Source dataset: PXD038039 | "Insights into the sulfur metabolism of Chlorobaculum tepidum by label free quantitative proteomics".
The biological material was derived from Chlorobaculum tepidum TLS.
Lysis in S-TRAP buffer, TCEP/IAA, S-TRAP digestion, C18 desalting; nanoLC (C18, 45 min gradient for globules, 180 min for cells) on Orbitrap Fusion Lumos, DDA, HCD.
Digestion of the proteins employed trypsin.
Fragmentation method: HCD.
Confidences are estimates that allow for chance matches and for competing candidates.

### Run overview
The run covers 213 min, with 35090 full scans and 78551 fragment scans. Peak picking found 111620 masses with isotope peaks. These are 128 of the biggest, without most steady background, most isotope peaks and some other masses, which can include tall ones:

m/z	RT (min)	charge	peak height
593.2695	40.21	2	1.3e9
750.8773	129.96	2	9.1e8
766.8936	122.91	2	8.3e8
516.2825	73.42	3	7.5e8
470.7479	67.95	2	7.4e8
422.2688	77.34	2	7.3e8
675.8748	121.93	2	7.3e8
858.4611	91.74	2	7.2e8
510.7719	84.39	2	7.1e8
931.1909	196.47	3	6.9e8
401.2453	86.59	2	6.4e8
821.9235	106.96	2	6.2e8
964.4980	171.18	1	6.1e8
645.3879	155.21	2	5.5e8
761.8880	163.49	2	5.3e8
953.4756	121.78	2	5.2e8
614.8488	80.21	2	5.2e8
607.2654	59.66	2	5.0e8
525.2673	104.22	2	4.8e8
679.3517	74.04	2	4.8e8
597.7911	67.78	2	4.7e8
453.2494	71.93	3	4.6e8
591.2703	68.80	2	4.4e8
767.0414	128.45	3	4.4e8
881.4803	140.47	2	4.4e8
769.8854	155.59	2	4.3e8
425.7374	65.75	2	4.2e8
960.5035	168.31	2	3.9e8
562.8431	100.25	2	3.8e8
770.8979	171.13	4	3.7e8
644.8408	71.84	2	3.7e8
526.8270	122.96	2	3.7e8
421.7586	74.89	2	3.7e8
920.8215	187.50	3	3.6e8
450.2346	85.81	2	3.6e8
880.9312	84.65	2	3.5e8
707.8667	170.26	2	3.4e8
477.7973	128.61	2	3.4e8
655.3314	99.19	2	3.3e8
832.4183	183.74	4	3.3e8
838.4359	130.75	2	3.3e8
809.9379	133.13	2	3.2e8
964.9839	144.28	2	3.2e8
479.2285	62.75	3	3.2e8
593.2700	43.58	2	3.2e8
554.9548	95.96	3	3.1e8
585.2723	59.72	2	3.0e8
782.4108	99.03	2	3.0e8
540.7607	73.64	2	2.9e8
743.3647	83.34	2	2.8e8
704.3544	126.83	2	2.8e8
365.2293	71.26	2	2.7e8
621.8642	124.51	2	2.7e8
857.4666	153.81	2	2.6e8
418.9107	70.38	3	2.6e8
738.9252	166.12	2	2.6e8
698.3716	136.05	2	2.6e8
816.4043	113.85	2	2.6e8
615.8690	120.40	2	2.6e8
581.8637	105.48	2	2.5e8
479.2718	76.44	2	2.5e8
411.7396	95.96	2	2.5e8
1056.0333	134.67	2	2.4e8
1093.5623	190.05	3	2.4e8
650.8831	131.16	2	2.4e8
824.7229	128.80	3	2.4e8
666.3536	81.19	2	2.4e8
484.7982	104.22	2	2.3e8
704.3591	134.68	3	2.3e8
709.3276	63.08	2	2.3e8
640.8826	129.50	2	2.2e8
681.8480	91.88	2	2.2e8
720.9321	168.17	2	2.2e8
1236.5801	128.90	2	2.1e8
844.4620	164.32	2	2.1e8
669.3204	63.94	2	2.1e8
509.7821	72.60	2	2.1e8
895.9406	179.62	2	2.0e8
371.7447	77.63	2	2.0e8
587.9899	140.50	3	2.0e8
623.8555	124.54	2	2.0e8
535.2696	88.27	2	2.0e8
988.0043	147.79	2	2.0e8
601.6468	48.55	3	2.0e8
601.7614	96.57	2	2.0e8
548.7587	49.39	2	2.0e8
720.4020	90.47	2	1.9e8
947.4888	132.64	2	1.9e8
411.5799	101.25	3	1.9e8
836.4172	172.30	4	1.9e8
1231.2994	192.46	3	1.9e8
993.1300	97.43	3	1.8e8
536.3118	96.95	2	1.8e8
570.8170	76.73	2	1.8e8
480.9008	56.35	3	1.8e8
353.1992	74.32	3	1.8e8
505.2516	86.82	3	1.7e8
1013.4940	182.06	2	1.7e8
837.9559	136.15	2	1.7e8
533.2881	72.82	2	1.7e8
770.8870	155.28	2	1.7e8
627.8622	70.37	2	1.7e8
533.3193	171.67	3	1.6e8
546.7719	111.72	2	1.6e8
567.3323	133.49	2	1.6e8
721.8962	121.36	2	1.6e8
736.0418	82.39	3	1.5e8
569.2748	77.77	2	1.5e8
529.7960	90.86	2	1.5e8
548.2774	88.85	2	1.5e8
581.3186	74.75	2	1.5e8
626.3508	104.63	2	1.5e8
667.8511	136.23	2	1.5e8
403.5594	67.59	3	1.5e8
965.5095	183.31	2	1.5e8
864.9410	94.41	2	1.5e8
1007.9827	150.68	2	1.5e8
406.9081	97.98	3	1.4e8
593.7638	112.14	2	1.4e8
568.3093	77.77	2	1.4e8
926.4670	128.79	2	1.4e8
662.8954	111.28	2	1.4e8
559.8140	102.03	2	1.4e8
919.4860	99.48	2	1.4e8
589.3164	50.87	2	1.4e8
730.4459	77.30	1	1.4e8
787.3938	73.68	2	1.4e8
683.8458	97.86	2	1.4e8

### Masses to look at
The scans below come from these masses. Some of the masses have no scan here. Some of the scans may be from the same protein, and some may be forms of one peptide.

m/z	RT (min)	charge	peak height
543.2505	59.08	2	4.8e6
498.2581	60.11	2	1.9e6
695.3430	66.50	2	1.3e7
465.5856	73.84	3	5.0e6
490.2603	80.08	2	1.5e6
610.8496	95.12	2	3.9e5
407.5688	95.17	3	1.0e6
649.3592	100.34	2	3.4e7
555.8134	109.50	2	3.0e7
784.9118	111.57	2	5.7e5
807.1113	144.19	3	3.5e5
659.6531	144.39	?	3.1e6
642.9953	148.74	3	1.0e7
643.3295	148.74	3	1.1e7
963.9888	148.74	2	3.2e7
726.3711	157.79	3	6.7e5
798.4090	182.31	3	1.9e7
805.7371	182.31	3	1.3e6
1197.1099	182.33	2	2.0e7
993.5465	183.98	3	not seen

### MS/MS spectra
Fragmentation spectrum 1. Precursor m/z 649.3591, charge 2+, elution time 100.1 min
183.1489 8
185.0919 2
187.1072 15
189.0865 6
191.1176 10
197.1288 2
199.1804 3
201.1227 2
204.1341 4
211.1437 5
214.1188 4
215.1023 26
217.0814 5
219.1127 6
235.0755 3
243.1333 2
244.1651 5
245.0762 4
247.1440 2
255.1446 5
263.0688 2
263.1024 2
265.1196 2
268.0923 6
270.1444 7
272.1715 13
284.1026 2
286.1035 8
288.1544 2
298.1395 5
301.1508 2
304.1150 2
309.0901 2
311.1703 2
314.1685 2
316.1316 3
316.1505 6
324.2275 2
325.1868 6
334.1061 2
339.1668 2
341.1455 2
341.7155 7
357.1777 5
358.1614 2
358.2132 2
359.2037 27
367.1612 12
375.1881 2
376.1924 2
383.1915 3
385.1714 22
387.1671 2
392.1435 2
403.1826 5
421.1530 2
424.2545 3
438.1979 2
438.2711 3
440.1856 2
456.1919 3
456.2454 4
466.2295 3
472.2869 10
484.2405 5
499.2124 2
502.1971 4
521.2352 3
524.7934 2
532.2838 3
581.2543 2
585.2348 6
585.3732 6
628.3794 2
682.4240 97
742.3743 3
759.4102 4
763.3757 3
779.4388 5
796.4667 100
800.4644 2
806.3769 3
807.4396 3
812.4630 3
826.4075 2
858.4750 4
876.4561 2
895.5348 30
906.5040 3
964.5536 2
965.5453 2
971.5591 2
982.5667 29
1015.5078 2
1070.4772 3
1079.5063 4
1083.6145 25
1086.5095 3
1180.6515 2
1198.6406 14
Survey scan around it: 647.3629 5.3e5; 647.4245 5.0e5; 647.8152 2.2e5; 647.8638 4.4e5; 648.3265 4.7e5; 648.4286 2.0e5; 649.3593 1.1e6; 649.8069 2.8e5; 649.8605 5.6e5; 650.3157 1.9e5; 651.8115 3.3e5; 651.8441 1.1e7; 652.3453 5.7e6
Sequence: VDTSVNPLLSPR
Conf.: confident
Close rivals: none found
From: ATP synthase gamma chain (atpG, Q8KAW9)
Peak labels:
m/z 183.1489: int. PL-CO
m/z 185.0919: int. SP
m/z 187.1072: a2
m/z 189.0865: int. TS
m/z 201.1227: int. LS
m/z 211.1437: int. PL
m/z 214.1188: int. VN
m/z 215.1023: b2
m/z 217.0814: int. DT
m/z 255.1446: y2-NH3
m/z 272.1715: y2
m/z 286.1035: int. DTS-H2O
m/z 288.1544: a3
m/z 298.1395: b3-H2O
m/z 301.1508: int. SVN
m/z 304.1150: int. DTS
m/z 311.1703: int. VNP
m/z 316.1505: b3
m/z 324.2275: int. PLL
m/z 325.1868: int. NPL
m/z 341.7155: y6^2
m/z 359.2037: y3
m/z 375.1881: a4
m/z 385.1714: b4-H2O
m/z 403.1826: b4
m/z 424.2545: int. VNPL
m/z 438.2711: int. NPLL
m/z 472.2869: y4
m/z 484.2405: b5-H2O
m/z 585.3732: y5
m/z 682.4240: y6
m/z 779.4388: y7-NH3
m/z 796.4667: y7
m/z 895.5348: y8
m/z 964.5536: y9-H2O
m/z 965.5453: y9-NH3
m/z 982.5667: y9
m/z 1083.6145: y10
m/z 1198.6406: y11

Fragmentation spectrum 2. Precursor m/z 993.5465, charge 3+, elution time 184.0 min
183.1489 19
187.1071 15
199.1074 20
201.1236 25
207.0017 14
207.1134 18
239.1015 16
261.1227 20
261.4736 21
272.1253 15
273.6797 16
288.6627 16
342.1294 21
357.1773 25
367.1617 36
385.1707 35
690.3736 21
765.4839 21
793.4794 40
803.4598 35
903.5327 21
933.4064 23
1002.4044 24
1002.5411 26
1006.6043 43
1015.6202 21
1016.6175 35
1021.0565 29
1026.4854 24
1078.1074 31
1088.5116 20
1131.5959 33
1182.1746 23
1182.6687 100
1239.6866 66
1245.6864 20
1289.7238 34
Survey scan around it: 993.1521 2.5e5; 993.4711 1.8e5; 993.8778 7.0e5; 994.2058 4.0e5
Sequence: VDTSVNPLLSPREEVNNVLVILVTSDR
Conf.: possible
Close rivals: none found
From: ATP synthase gamma chain (atpG, Q8KAW9), if the peptide is right
Peak labels:
m/z 187.1071: a2
m/z 385.1707: b4-H2O
m/z 690.3736: y6
m/z 803.4598: y7
m/z 1015.6202: y9
m/z 1182.1746: y21^2

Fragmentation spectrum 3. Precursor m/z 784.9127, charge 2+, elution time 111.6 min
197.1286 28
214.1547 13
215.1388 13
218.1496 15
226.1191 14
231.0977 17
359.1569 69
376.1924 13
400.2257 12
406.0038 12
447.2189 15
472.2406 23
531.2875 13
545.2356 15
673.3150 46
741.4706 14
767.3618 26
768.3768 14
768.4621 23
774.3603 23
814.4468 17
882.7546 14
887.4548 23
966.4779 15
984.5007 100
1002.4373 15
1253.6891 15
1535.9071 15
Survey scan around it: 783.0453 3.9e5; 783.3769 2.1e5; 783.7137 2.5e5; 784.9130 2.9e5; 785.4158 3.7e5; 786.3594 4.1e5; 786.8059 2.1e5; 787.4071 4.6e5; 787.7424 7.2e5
Sequence: TEQLLPITPEGGDAK
Conf.: confident
Close rivals: none found
From: ATP synthase gamma chain (atpG, Q8KAW9)
Peak labels:
m/z 197.1286: int. IT-H2O
m/z 215.1388: int. IT
m/z 218.1496: y2
m/z 231.0977: b2
m/z 359.1569: b3
m/z 447.2189: y5
m/z 472.2406: b4
m/z 673.3150: y7
m/z 774.3603: y8
m/z 887.4548: y9
m/z 984.5007: y10

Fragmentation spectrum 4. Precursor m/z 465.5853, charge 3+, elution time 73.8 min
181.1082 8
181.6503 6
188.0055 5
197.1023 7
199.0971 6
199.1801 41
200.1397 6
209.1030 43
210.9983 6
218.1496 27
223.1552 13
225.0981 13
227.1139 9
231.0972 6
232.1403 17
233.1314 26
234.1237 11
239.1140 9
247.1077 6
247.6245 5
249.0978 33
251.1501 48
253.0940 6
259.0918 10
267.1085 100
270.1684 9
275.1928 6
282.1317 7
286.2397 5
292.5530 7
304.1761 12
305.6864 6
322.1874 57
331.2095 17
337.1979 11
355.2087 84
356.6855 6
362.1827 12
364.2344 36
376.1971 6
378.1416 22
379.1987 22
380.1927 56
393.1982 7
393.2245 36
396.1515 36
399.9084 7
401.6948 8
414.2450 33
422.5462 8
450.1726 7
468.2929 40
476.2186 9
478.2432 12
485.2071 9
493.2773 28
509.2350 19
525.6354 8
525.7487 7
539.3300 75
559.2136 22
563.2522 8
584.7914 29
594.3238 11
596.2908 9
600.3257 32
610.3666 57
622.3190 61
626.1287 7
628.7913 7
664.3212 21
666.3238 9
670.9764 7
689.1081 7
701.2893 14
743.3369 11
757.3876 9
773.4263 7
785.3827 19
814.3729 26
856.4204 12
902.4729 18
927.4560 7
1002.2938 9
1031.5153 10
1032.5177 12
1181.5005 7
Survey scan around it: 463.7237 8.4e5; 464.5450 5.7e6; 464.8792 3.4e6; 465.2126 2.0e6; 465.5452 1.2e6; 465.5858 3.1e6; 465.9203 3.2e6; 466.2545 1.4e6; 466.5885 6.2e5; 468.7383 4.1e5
Sequence: LIHEEYAALHAK
Conf.: confident
Close rivals: none found
From: ATP synthase gamma chain (atpG, Q8KAW9)
Peak labels:
m/z 199.1801: a2
m/z 200.1397: y2-H2O
m/z 218.1496: y2
m/z 270.1684: y5^2
m/z 305.6864: y6^2
m/z 322.1874: int. ALH
m/z 337.1979: y3-H2O
m/z 355.2087: y3
m/z 362.1827: int. IHE-H2O
m/z 364.2344: b3
m/z 378.1416: int. HEE-H2O
m/z 380.1927: int. IHE
m/z 393.1982: b6^2
m/z 393.2245: int. AALH
m/z 396.1515: int. HEE
m/z 468.2929: y4
m/z 493.2773: b4
m/z 509.2350: int. IHEE
m/z 539.3300: y5
m/z 559.2136: int. HEEY
m/z 584.7914: y10^2
m/z 594.3238: a5
m/z 610.3666: y6
m/z 622.3190: b5
m/z 757.3876: a6
m/z 773.4263: y7
m/z 785.3827: b6
m/z 856.4204: b7
m/z 902.4729: y8
m/z 927.4560: b8
m/z 1031.5153: y9
m/z 1032.5177: y9 M+1

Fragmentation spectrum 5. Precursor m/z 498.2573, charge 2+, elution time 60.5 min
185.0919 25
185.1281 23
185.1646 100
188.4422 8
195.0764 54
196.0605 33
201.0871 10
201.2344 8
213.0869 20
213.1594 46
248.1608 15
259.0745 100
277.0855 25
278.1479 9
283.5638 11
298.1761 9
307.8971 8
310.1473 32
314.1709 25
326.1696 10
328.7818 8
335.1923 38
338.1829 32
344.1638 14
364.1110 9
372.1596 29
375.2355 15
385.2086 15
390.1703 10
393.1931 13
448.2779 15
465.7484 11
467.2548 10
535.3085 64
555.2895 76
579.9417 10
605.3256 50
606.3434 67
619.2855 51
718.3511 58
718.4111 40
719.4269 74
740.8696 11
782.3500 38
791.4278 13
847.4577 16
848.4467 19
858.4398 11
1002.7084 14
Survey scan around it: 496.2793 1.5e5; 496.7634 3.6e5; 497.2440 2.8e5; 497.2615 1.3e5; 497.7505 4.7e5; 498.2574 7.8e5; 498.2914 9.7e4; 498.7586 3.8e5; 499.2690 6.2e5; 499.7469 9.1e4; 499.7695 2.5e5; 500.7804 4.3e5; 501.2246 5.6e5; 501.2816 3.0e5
Sequence: EM(ox)LASLSTK
Conf.: confident
Close rivals: none found
From: ATP synthase gamma chain (atpG, Q8KAW9)
Peak labels:
m/z 213.0869: b2-CH4SO
m/z 248.1608: y2
m/z 259.0745: b2-H2O
m/z 277.0855: b2
m/z 326.1696: b3-CH4SO
m/z 335.1923: y3
m/z 372.1596: b3-H2O
m/z 390.1703: b3
m/z 448.2779: y4
m/z 535.3085: y5
m/z 606.3434: y6
m/z 719.4269: y7
m/z 848.4467: y8-H2O
Probable co-eluting peptide: M(ox)ELTESIR, 2+, precursor 497.75. Ions: y3 375.2355, y5 605.3256, y6 718.4111, y7 847.4577

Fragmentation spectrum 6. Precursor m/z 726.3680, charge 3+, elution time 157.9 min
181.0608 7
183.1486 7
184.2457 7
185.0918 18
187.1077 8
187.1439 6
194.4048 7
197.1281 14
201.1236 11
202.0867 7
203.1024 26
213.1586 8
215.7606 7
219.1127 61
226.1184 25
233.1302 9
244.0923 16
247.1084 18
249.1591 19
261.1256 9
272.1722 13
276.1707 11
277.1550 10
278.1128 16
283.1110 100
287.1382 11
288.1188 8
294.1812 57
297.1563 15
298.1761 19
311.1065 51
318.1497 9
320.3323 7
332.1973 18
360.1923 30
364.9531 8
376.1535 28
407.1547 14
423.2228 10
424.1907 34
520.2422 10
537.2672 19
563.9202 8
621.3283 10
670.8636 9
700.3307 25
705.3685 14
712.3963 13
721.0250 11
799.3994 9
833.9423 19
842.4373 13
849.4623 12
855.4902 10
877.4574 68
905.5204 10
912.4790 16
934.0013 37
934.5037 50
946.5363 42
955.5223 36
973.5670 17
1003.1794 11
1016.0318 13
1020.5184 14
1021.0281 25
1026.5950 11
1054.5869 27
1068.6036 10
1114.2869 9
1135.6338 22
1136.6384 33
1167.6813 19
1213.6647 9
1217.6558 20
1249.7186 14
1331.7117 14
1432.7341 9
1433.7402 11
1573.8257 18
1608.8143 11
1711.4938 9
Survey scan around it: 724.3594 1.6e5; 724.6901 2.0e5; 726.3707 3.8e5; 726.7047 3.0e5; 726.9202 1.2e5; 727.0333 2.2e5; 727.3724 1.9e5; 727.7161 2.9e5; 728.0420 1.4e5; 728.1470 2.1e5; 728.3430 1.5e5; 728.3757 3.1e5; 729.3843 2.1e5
Sequence: M(ox)YLSGEVDRVVLVYNEFK
Conf.: confident
Close rivals: none found
From: ATP synthase gamma chain (atpG, Q8KAW9)
Peak labels:
m/z 247.1084: b2-CH4SO
m/z 276.1707: y2-H2O
m/z 277.1550: y2-NH3
m/z 283.1110: a2
m/z 294.1812: y2
m/z 311.1065: b2
m/z 360.1923: b3-CH4SO
m/z 407.1547: int. YNE
m/z 423.2228: y3
m/z 424.1907: b3
m/z 520.2422: y4-NH3
m/z 537.2672: y4
m/z 700.3307: y5
m/z 799.3994: y6
m/z 833.9423: y14^2
m/z 877.4574: y15^2
m/z 912.4790: y7
m/z 934.0013: y16^2
m/z 934.5037: y16^2 M+1

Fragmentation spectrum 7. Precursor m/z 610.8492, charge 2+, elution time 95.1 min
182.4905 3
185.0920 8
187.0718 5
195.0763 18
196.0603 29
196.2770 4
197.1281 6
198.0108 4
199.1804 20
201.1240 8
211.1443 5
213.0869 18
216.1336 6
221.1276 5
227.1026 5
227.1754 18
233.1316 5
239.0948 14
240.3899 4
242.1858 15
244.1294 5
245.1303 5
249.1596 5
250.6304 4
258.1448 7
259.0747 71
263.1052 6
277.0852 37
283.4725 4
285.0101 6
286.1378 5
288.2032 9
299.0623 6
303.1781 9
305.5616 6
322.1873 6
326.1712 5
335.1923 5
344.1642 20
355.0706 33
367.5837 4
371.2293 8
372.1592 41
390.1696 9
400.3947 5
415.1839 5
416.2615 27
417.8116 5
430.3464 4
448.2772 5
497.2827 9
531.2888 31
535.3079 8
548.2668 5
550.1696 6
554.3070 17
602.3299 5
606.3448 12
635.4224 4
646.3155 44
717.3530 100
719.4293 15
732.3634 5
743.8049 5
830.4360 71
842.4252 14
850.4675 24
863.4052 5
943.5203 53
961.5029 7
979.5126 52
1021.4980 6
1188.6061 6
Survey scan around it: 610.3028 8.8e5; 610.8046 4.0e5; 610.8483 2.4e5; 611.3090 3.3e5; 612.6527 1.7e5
Relative to scan 5, this peptide measures about 225.18 Da heavier. Shared peaks include scan 5's y3, y4, y5, y6 and y7.
Sequence: LKEMLASLSTK
Conf.: confident
Close rivals: none found
From: ATP synthase gamma chain (atpG, Q8KAW9)
Peak labels:
m/z 242.1858: b2
m/z 335.1923: y3
m/z 371.2293: b3
m/z 448.2772: y4
m/z 535.3079: y5
m/z 554.3070: y10^2
m/z 602.3299: p-NH3^2
m/z 606.3448: y6
m/z 719.4293: y7
m/z 850.4675: y8
m/z 961.5029: y9-H2O
m/z 979.5126: y9
Probable co-eluting peptide: EM(ox)ILADDIAGR, 2+, precursor 610.30. Ions: b2 277.0852, y3 303.1781, b3 390.1696, y4 416.2615, y5 531.2888, y6 646.3155, y7 717.3530, y8 830.4360, y9 943.5203

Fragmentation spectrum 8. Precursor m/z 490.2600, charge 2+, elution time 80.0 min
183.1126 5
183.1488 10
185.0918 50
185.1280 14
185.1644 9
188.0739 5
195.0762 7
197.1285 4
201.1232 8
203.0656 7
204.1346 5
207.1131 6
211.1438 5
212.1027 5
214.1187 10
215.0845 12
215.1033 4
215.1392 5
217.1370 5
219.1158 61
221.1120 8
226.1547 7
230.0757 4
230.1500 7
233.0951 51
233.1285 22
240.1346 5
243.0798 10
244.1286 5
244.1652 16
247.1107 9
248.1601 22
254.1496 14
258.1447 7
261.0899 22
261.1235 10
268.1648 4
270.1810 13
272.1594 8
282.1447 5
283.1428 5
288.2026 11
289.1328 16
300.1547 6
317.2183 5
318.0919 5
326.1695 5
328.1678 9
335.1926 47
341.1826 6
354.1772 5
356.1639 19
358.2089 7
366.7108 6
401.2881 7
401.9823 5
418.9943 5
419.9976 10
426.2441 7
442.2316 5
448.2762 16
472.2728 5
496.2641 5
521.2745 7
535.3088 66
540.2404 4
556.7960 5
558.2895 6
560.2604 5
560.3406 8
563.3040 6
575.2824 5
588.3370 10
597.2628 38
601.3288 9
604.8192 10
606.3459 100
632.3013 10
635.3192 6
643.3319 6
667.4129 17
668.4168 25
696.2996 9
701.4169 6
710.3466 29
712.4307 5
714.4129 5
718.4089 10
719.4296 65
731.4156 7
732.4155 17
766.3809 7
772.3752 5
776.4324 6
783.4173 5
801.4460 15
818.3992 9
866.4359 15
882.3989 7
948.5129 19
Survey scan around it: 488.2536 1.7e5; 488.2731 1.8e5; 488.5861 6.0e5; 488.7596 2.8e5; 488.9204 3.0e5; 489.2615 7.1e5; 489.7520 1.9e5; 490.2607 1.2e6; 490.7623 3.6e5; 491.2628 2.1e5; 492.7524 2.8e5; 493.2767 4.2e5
Compared with scan 5, the neutral mass is about 15.99 Da lighter. Recurring here: scan 5's y2, y3, y4, y5, y6 and y7. Shifted by that mass: that scan's b2 to 261.0899.
Sequence: EMLASLSTK
Conf.: confident
Close rivals: none found
From: ATP synthase gamma chain (atpG, Q8KAW9)
Peak labels:
m/z 230.1500: y2-H2O
m/z 233.0951: a2
m/z 243.0798: b2-H2O
m/z 248.1601: y2
m/z 254.1496: int. LAS-H2O
m/z 261.0899: b2
m/z 272.1594: int. LAS
m/z 335.1926: y3
m/z 356.1639: b3-H2O
m/z 448.2762: y4
m/z 535.3088: y5
m/z 588.3370: y6-H2O
m/z 606.3459: y6
m/z 701.4169: y7-H2O
m/z 719.4296: y7
Probable co-eluting peptide: TASPYFSIKDNPK, 3+, precursor 489.92. Ions: y2 244.1652, y3 358.2089, y5 601.3288, y6 714.4129, y7 801.4460, y8 948.5129

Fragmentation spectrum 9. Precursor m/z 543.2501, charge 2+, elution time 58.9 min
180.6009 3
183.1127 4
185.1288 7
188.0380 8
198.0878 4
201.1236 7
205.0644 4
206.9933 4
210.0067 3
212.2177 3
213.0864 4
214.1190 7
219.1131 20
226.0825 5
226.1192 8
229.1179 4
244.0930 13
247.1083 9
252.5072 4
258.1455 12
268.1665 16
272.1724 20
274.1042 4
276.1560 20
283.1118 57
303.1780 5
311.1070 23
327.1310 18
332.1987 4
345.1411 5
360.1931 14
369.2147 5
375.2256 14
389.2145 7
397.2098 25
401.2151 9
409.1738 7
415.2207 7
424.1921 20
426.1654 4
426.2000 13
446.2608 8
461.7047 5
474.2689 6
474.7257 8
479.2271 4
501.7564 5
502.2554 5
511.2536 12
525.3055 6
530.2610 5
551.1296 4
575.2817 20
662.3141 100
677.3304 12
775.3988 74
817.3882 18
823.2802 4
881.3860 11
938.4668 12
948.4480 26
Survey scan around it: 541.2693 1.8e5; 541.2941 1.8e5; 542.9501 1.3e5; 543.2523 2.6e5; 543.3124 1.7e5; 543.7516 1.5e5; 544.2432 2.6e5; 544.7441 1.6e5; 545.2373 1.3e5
Sequence: M(ox)YLSGEVDR
Conf.: confident
Close rivals: none found
From: ATP synthase gamma chain (atpG, Q8KAW9)
Peak labels:
m/z 183.1127: int. LS-H2O
m/z 201.1236: int. LS
m/z 229.1179: int. EV
m/z 247.1083: b2-CH4SO
m/z 258.1455: int. LSG
m/z 274.1042: int. SGE
m/z 283.1118: a2
m/z 311.1070: b2
m/z 360.1931: b3-CH4SO
m/z 389.2145: y3
m/z 424.1921: b3
m/z 511.2536: p-CH4SO^2
m/z 575.2817: y5
m/z 662.3141: y6
m/z 775.3988: y7
m/z 938.4668: y8
Probable co-eluting peptide: GM(ox)GM(ox)FEEPR, 2+, precursor 543.22. Ions: b2 205.0644, y2 272.1724, y3 401.2151, y4 530.2610, y5 677.3304, y7 881.3860

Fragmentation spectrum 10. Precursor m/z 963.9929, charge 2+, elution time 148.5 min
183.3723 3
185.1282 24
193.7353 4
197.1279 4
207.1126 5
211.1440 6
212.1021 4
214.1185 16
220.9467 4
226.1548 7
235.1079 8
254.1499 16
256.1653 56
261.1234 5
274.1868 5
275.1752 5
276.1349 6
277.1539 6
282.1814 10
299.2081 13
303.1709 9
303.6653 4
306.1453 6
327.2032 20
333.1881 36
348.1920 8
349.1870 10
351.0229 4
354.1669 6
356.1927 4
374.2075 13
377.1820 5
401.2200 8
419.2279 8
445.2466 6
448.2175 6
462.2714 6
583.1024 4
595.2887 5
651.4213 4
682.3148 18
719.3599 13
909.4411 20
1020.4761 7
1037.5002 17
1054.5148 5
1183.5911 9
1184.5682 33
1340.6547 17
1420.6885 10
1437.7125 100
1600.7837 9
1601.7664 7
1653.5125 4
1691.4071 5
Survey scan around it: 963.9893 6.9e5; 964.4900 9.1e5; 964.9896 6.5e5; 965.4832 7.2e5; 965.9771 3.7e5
Sequence: LAAAYPGVFQNLSFDSAR
Conf.: confident
Close rivals: none found
From: ATP synthase gamma chain (atpG, Q8KAW9)
Peak labels:
m/z 185.1282: b2
m/z 207.1126: int. AY-CO
m/z 214.1185: int. AAA
m/z 235.1079: int. AY
m/z 254.1499: int. PGV
m/z 256.1653: b3
m/z 261.1234: int. YP
m/z 276.1349: int. FQ
m/z 299.2081: a4
m/z 306.1453: int. AAY
m/z 327.2032: b4
m/z 333.1881: y3
m/z 348.1920: int. LSF
m/z 356.1927: int. QNL
m/z 377.1820: int. AAAY
m/z 401.2200: int. PGVF
m/z 448.2175: y4
m/z 595.2887: y5
m/z 682.3148: y6
m/z 719.3599: y13^2
m/z 909.4411: y8
m/z 1020.4761: y9-NH3
m/z 1037.5002: y9
m/z 1184.5682: y10
m/z 1340.6547: y12
m/z 1420.6885: y13-NH3
m/z 1437.7125: y13
m/z 1600.7837: y14

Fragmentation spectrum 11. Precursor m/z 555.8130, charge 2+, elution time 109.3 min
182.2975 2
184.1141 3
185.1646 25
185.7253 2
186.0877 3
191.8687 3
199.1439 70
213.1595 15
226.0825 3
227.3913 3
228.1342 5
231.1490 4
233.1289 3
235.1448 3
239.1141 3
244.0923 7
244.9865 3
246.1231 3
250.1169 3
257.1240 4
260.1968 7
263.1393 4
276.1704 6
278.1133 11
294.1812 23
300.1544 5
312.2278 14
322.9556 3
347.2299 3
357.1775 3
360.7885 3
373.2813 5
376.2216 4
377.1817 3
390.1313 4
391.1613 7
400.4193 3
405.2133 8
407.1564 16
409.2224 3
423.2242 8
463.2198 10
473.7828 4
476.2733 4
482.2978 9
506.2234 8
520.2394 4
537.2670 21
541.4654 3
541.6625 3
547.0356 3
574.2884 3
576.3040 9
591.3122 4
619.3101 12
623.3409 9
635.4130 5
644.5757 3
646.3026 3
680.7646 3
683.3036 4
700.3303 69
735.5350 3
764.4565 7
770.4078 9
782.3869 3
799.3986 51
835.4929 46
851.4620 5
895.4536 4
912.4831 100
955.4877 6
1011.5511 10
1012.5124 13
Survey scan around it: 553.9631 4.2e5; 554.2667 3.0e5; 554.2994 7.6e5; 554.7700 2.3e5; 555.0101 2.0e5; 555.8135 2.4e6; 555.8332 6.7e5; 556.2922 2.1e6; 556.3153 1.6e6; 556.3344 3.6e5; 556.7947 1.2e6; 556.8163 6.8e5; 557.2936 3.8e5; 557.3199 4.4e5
Compared with scan 6, this peptide measures about 1066.47 Da lighter. The peaks in common include that scan's y2, y3, y4, y5, y6 and y7.
Sequence: VVLVYNEFK
Conf.: confident
Close rivals: none found
From: ATP synthase gamma chain (atpG, Q8KAW9)
Peak labels:
m/z 185.1646: int. VL-CO
m/z 199.1439: b2
m/z 213.1595: int. VL
m/z 226.0825: int. NE-H2O
m/z 235.1448: int. VY-CO
m/z 244.0923: int. NE
m/z 250.1169: int. YN-CO
m/z 263.1393: int. VY
m/z 276.1704: y2-H2O
m/z 278.1133: int. YN
m/z 294.1812: y2
m/z 312.2278: b3
m/z 376.2216: int. LVY
m/z 377.1817: int. VYN
m/z 391.1613: int. NEF
m/z 405.2133: y3-H2O
m/z 407.1564: int. YNE
m/z 423.2242: y3
m/z 506.2234: int. VYNE
m/z 520.2394: y4-NH3
m/z 537.2670: y4
m/z 683.3036: y5-NH3
m/z 700.3303: y5
m/z 799.3986: y6
m/z 895.4536: y7-NH3
m/z 912.4831: y7
m/z 1011.5511: y8
Probable co-eluting peptide: VGANFFETVK, 2+, precursor 556.29. Ions: b3 228.1342, y3 347.2299, y4 476.2733, y5 623.3409, y6 770.4078, y8 955.4877, y9 1012.5124

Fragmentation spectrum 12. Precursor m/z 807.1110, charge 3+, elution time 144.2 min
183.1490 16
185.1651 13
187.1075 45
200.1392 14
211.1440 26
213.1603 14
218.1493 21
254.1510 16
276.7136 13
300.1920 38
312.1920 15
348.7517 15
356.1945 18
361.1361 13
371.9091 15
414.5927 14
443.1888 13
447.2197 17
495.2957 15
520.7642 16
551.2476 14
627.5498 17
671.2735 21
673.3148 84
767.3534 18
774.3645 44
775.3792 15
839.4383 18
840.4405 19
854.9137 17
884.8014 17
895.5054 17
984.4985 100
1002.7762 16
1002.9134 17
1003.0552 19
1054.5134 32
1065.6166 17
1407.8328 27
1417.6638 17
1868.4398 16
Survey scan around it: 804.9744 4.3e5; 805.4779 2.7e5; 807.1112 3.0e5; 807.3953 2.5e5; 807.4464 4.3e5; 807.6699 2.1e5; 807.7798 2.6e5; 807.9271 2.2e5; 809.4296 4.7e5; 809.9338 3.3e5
Relative to scan 3, the neutral mass is about 850.50 Da heavier. Shared peaks include scan 3's y2, y5, y7, y8 and y10.
Sequence: SVLAPNLRTEQLLPITPEGGDAK
Conf.: probable
Close rivals: none found
From: ATP synthase gamma chain (atpG, Q8KAW9)
Peak labels:
m/z 187.1075: b2
m/z 200.1392: y2-H2O
m/z 218.1493: y2
m/z 300.1920: b3
m/z 312.1920: int. PIT
m/z 447.2197: y5
m/z 673.3148: y7
m/z 774.3645: y8
m/z 984.4985: y10

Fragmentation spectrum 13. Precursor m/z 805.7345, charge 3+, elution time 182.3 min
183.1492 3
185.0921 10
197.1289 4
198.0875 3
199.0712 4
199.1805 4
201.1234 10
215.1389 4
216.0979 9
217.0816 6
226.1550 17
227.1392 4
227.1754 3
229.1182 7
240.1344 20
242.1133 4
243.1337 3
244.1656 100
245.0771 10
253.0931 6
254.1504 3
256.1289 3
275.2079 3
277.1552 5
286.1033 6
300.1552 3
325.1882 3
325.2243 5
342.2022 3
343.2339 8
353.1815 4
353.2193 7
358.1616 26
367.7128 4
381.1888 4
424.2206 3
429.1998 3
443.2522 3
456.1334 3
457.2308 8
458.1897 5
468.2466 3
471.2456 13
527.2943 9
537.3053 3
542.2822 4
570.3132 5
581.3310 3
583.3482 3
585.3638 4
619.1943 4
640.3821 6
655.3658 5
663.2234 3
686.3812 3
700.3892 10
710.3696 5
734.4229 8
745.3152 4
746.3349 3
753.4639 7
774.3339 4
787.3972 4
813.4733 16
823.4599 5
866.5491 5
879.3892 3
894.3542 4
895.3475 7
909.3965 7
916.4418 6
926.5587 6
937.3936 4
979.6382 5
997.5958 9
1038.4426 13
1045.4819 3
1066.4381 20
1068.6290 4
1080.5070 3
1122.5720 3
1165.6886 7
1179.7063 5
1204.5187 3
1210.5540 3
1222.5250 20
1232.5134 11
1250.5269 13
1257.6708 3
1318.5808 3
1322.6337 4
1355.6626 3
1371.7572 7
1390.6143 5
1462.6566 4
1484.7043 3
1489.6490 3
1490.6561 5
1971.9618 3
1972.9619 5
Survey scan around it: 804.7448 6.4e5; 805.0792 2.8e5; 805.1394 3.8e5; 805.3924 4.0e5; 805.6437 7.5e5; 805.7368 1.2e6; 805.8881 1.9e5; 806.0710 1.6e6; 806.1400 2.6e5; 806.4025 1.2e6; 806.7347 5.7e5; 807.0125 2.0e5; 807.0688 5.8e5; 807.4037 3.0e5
Sequence: TASSEYLYEPSPAAIIDELVPK with a sodium ion in place of a proton (+21.982 Da) (unlocalised)
Conf.: probable
Close rivals: none found
From: ATP synthase gamma chain (atpG, Q8KAW9)
Peak labels:
m/z 226.1550: y2-H2O
m/z 227.1392: y2-NH3
m/z 240.1344: int. PAA
m/z 242.1133: b3-H2O
m/z 244.1656: y2
m/z 256.1289: int. SPA
m/z 325.2243: y3-H2O
m/z 342.2022: int. IID
m/z 343.2339: y3
m/z 353.1815: int. PSPA
m/z 353.2193: int. PAAI
m/z 358.1616: int. IDE
m/z 424.2206: int. PSPAA
m/z 457.2308: int. DELV
m/z 471.2456: int. IIDE
m/z 537.3053: int. PSPAAI
m/z 581.3310: int. PAAIID
m/z 583.3482: y11^2
m/z 585.3638: y5
m/z 700.3892: y6
m/z 746.3349: a7
m/z 774.3339: b7
m/z 813.4733: y7
m/z 909.3965: a8
m/z 926.5587: y8
m/z 937.3936: b8
m/z 997.5958: y9
m/z 1038.4426: a9
m/z 1066.4381: b9
m/z 1068.6290: y10
m/z 1165.6886: y11
m/z 1222.5250: a11
m/z 1232.5134: b11-H2O
m/z 1250.5269: b11
m/z 1489.6490: b14
m/z 1490.6561: b14 M+1

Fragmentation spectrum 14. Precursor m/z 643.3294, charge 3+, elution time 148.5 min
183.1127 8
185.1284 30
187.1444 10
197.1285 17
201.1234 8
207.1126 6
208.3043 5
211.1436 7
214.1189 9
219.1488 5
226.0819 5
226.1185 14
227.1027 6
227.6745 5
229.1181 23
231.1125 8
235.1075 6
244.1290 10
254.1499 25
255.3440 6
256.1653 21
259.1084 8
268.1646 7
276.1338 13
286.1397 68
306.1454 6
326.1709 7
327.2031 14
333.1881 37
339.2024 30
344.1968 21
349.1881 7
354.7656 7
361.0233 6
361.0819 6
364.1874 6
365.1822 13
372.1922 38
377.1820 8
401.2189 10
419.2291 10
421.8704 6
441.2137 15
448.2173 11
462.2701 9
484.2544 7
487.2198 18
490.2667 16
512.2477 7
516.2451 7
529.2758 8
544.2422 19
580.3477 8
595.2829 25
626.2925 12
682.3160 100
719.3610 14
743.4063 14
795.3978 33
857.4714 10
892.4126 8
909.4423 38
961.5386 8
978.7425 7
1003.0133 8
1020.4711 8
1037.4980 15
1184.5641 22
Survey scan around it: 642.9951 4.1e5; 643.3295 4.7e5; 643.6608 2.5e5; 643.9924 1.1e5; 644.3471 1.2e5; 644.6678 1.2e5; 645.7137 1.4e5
Sequence: LAAAYPGVFQNLSFDSAR picked at isotope +1
Conf.: confident
Close rivals: none found
From: ATP synthase gamma chain (atpG, Q8KAW9)
Peak labels:
m/z 183.1127: int. LS-H2O
m/z 185.1284: b2
m/z 201.1234: int. LS
m/z 207.1126: int. AY-CO
m/z 214.1189: int. AAA
m/z 235.1075: int. AY
m/z 254.1499: int. PGV
m/z 256.1653: b3
m/z 276.1338: int. FQ
m/z 306.1454: int. AAY
m/z 327.2031: b4
m/z 333.1881: y3
m/z 377.1820: int. AAAY
m/z 401.2189: int. PGVF
m/z 448.2173: y4
m/z 462.2701: a5
m/z 490.2667: b5
m/z 529.2758: int. PGVFQ
m/z 595.2829: y5
m/z 682.3160: y6
m/z 719.3610: y13^2
m/z 743.4063: b8
m/z 795.3978: y7
m/z 892.4126: y8-NH3
m/z 909.4423: y8
m/z 1020.4711: y9-NH3
m/z 1037.4980: y9
m/z 1184.5641: y10

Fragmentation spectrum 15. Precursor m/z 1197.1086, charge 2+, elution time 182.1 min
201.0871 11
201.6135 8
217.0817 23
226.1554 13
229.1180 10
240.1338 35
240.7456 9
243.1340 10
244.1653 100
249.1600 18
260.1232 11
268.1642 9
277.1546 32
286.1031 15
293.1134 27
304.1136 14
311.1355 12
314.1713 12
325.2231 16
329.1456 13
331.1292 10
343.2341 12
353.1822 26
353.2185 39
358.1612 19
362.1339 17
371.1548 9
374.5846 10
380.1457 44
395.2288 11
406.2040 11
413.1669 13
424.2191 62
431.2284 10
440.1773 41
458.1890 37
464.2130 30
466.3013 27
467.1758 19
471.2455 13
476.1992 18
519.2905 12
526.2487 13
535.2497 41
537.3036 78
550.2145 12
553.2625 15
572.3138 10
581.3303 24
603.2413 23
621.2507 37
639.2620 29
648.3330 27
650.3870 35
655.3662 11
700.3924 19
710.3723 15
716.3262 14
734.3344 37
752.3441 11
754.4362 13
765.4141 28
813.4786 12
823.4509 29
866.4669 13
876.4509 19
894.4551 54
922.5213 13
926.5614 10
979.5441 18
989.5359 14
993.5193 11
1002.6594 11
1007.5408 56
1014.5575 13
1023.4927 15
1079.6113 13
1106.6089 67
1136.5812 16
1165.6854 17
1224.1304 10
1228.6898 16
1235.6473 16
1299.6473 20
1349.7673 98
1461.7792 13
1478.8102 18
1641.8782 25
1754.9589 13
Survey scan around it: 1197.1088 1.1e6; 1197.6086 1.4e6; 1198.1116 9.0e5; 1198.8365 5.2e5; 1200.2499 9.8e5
Relative to scan 13, this peptide measures about 21.98 Da lighter. Recurring here: that scan's y2, y3, y6, y7, y8 and y11. Shifted by that mass: scan 13's b7 to 752.3441.
Sequence: TASSEYLYEPSPAAIIDELVPK
Conf.: confident
Close rivals: none found
From: ATP synthase gamma chain (atpG, Q8KAW9)
Peak labels:
m/z 226.1554: y2-H2O
m/z 240.1338: int. PAA
m/z 244.1653: y2
m/z 260.1232: b3
m/z 286.1031: int. SSE-H2O
m/z 304.1136: int. SSE
m/z 325.2231: y3-H2O
m/z 329.1456: b4-H2O
m/z 343.2341: y3
m/z 353.1822: int. PSPA
m/z 353.2185: int. PAAI
m/z 358.1612: int. IDE
m/z 362.1339: int. SEY-H2O
m/z 380.1457: int. SEY
m/z 424.2191: int. PSPAA
m/z 458.1890: b5-H2O
m/z 466.3013: int. PAAII
m/z 467.1758: int. SSEY
m/z 471.2455: int. IIDE
m/z 476.1992: b5
m/z 537.3036: int. PSPAAI
m/z 581.3303: int. PAAIID
m/z 621.2507: b6-H2O
m/z 639.2620: b6
m/z 700.3924: y6
m/z 734.3344: b7-H2O
m/z 752.3441: b7
m/z 813.4786: y7
m/z 926.5614: y8
m/z 1165.6854: y11
m/z 1349.7673: y13
m/z 1461.7792: y14-NH3
m/z 1478.8102: y14
m/z 1641.8782: y15
m/z 1754.9589: y16

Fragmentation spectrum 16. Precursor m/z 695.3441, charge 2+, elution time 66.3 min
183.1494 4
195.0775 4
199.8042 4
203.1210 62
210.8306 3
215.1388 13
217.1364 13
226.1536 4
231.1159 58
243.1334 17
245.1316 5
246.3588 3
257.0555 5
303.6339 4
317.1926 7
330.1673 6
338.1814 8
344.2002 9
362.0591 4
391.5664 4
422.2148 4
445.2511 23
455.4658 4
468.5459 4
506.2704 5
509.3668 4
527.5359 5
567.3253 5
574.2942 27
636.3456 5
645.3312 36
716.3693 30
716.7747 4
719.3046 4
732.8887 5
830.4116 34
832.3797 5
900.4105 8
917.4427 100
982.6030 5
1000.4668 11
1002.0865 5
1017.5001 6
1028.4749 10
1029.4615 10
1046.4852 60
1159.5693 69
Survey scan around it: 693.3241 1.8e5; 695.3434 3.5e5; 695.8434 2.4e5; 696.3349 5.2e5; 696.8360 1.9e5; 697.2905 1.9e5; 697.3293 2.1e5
Sequence: VMLESNAAEQAAR
Conf.: confident
Close rivals: none found
From: ATP synthase gamma chain (atpG, Q8KAW9)
Peak labels:
m/z 203.1210: a2
m/z 215.1388: int. LE-CO
m/z 217.1364: int. ML-CO
m/z 231.1159: b2
m/z 243.1334: int. LE
m/z 245.1316: int. ML
m/z 317.1926: y3
m/z 330.1673: int. LES
m/z 344.2002: b3
m/z 445.2511: y4
m/z 574.2942: y5
m/z 645.3312: y6
m/z 716.3693: y7
m/z 830.4116: y8
m/z 900.4105: y9-NH3
m/z 917.4427: y9
m/z 1028.4749: y10-H2O
m/z 1029.4615: y10-NH3
m/z 1046.4852: y10
m/z 1159.5693: y11

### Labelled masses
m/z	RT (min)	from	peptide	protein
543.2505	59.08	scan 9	M(ox)YLSGEVDR	atpG
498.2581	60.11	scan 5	EM(ox)LASLSTK	atpG
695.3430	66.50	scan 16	VMLESNAAEQAAR	atpG
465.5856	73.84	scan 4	LIHEEYAALHAK	atpG
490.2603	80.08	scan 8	EMLASLSTK	atpG
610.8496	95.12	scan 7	LKEMLASLSTK	atpG
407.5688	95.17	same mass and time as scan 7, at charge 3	LKEMLASLSTK	atpG
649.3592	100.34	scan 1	VDTSVNPLLSPR	atpG
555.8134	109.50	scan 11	VVLVYNEFK	atpG
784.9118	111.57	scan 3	TEQLLPITPEGGDAK	atpG
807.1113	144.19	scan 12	SVLAPNLRTEQLLPITPEGGDAK	atpG
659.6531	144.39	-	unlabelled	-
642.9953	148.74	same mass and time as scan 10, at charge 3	LAAAYPGVFQNLSFDSAR	atpG
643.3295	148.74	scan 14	LAAAYPGVFQNLSFDSAR picked at isotope +1	atpG
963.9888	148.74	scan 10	LAAAYPGVFQNLSFDSAR	atpG
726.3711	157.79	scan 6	M(ox)YLSGEVDRVVLVYNEFK	atpG
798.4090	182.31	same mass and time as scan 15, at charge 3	TASSEYLYEPSPAAIIDELVPK	atpG
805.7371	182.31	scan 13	TASSEYLYEPSPAAIIDELVPK with a sodium ion in place of a proton (+21.982 Da) (unlocalised)	atpG
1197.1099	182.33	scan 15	TASSEYLYEPSPAAIIDELVPK	atpG
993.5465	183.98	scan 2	VDTSVNPLLSPREEVNNVLVILVTSDR (uncertain)	atpG, if the peptide is right

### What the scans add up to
- Scans 1, 3, 4, 5, 6, 7, 8, 9, 10, 11, 12, 13, 14, 15 and 16: 12 peptides of ATP synthase gamma chain (atpG, Q8KAW9). These scans cover residues 49-71, 103-114, 137-154, 163-225 and 234-246 of its 292 residues. Scan 2 may belong here too.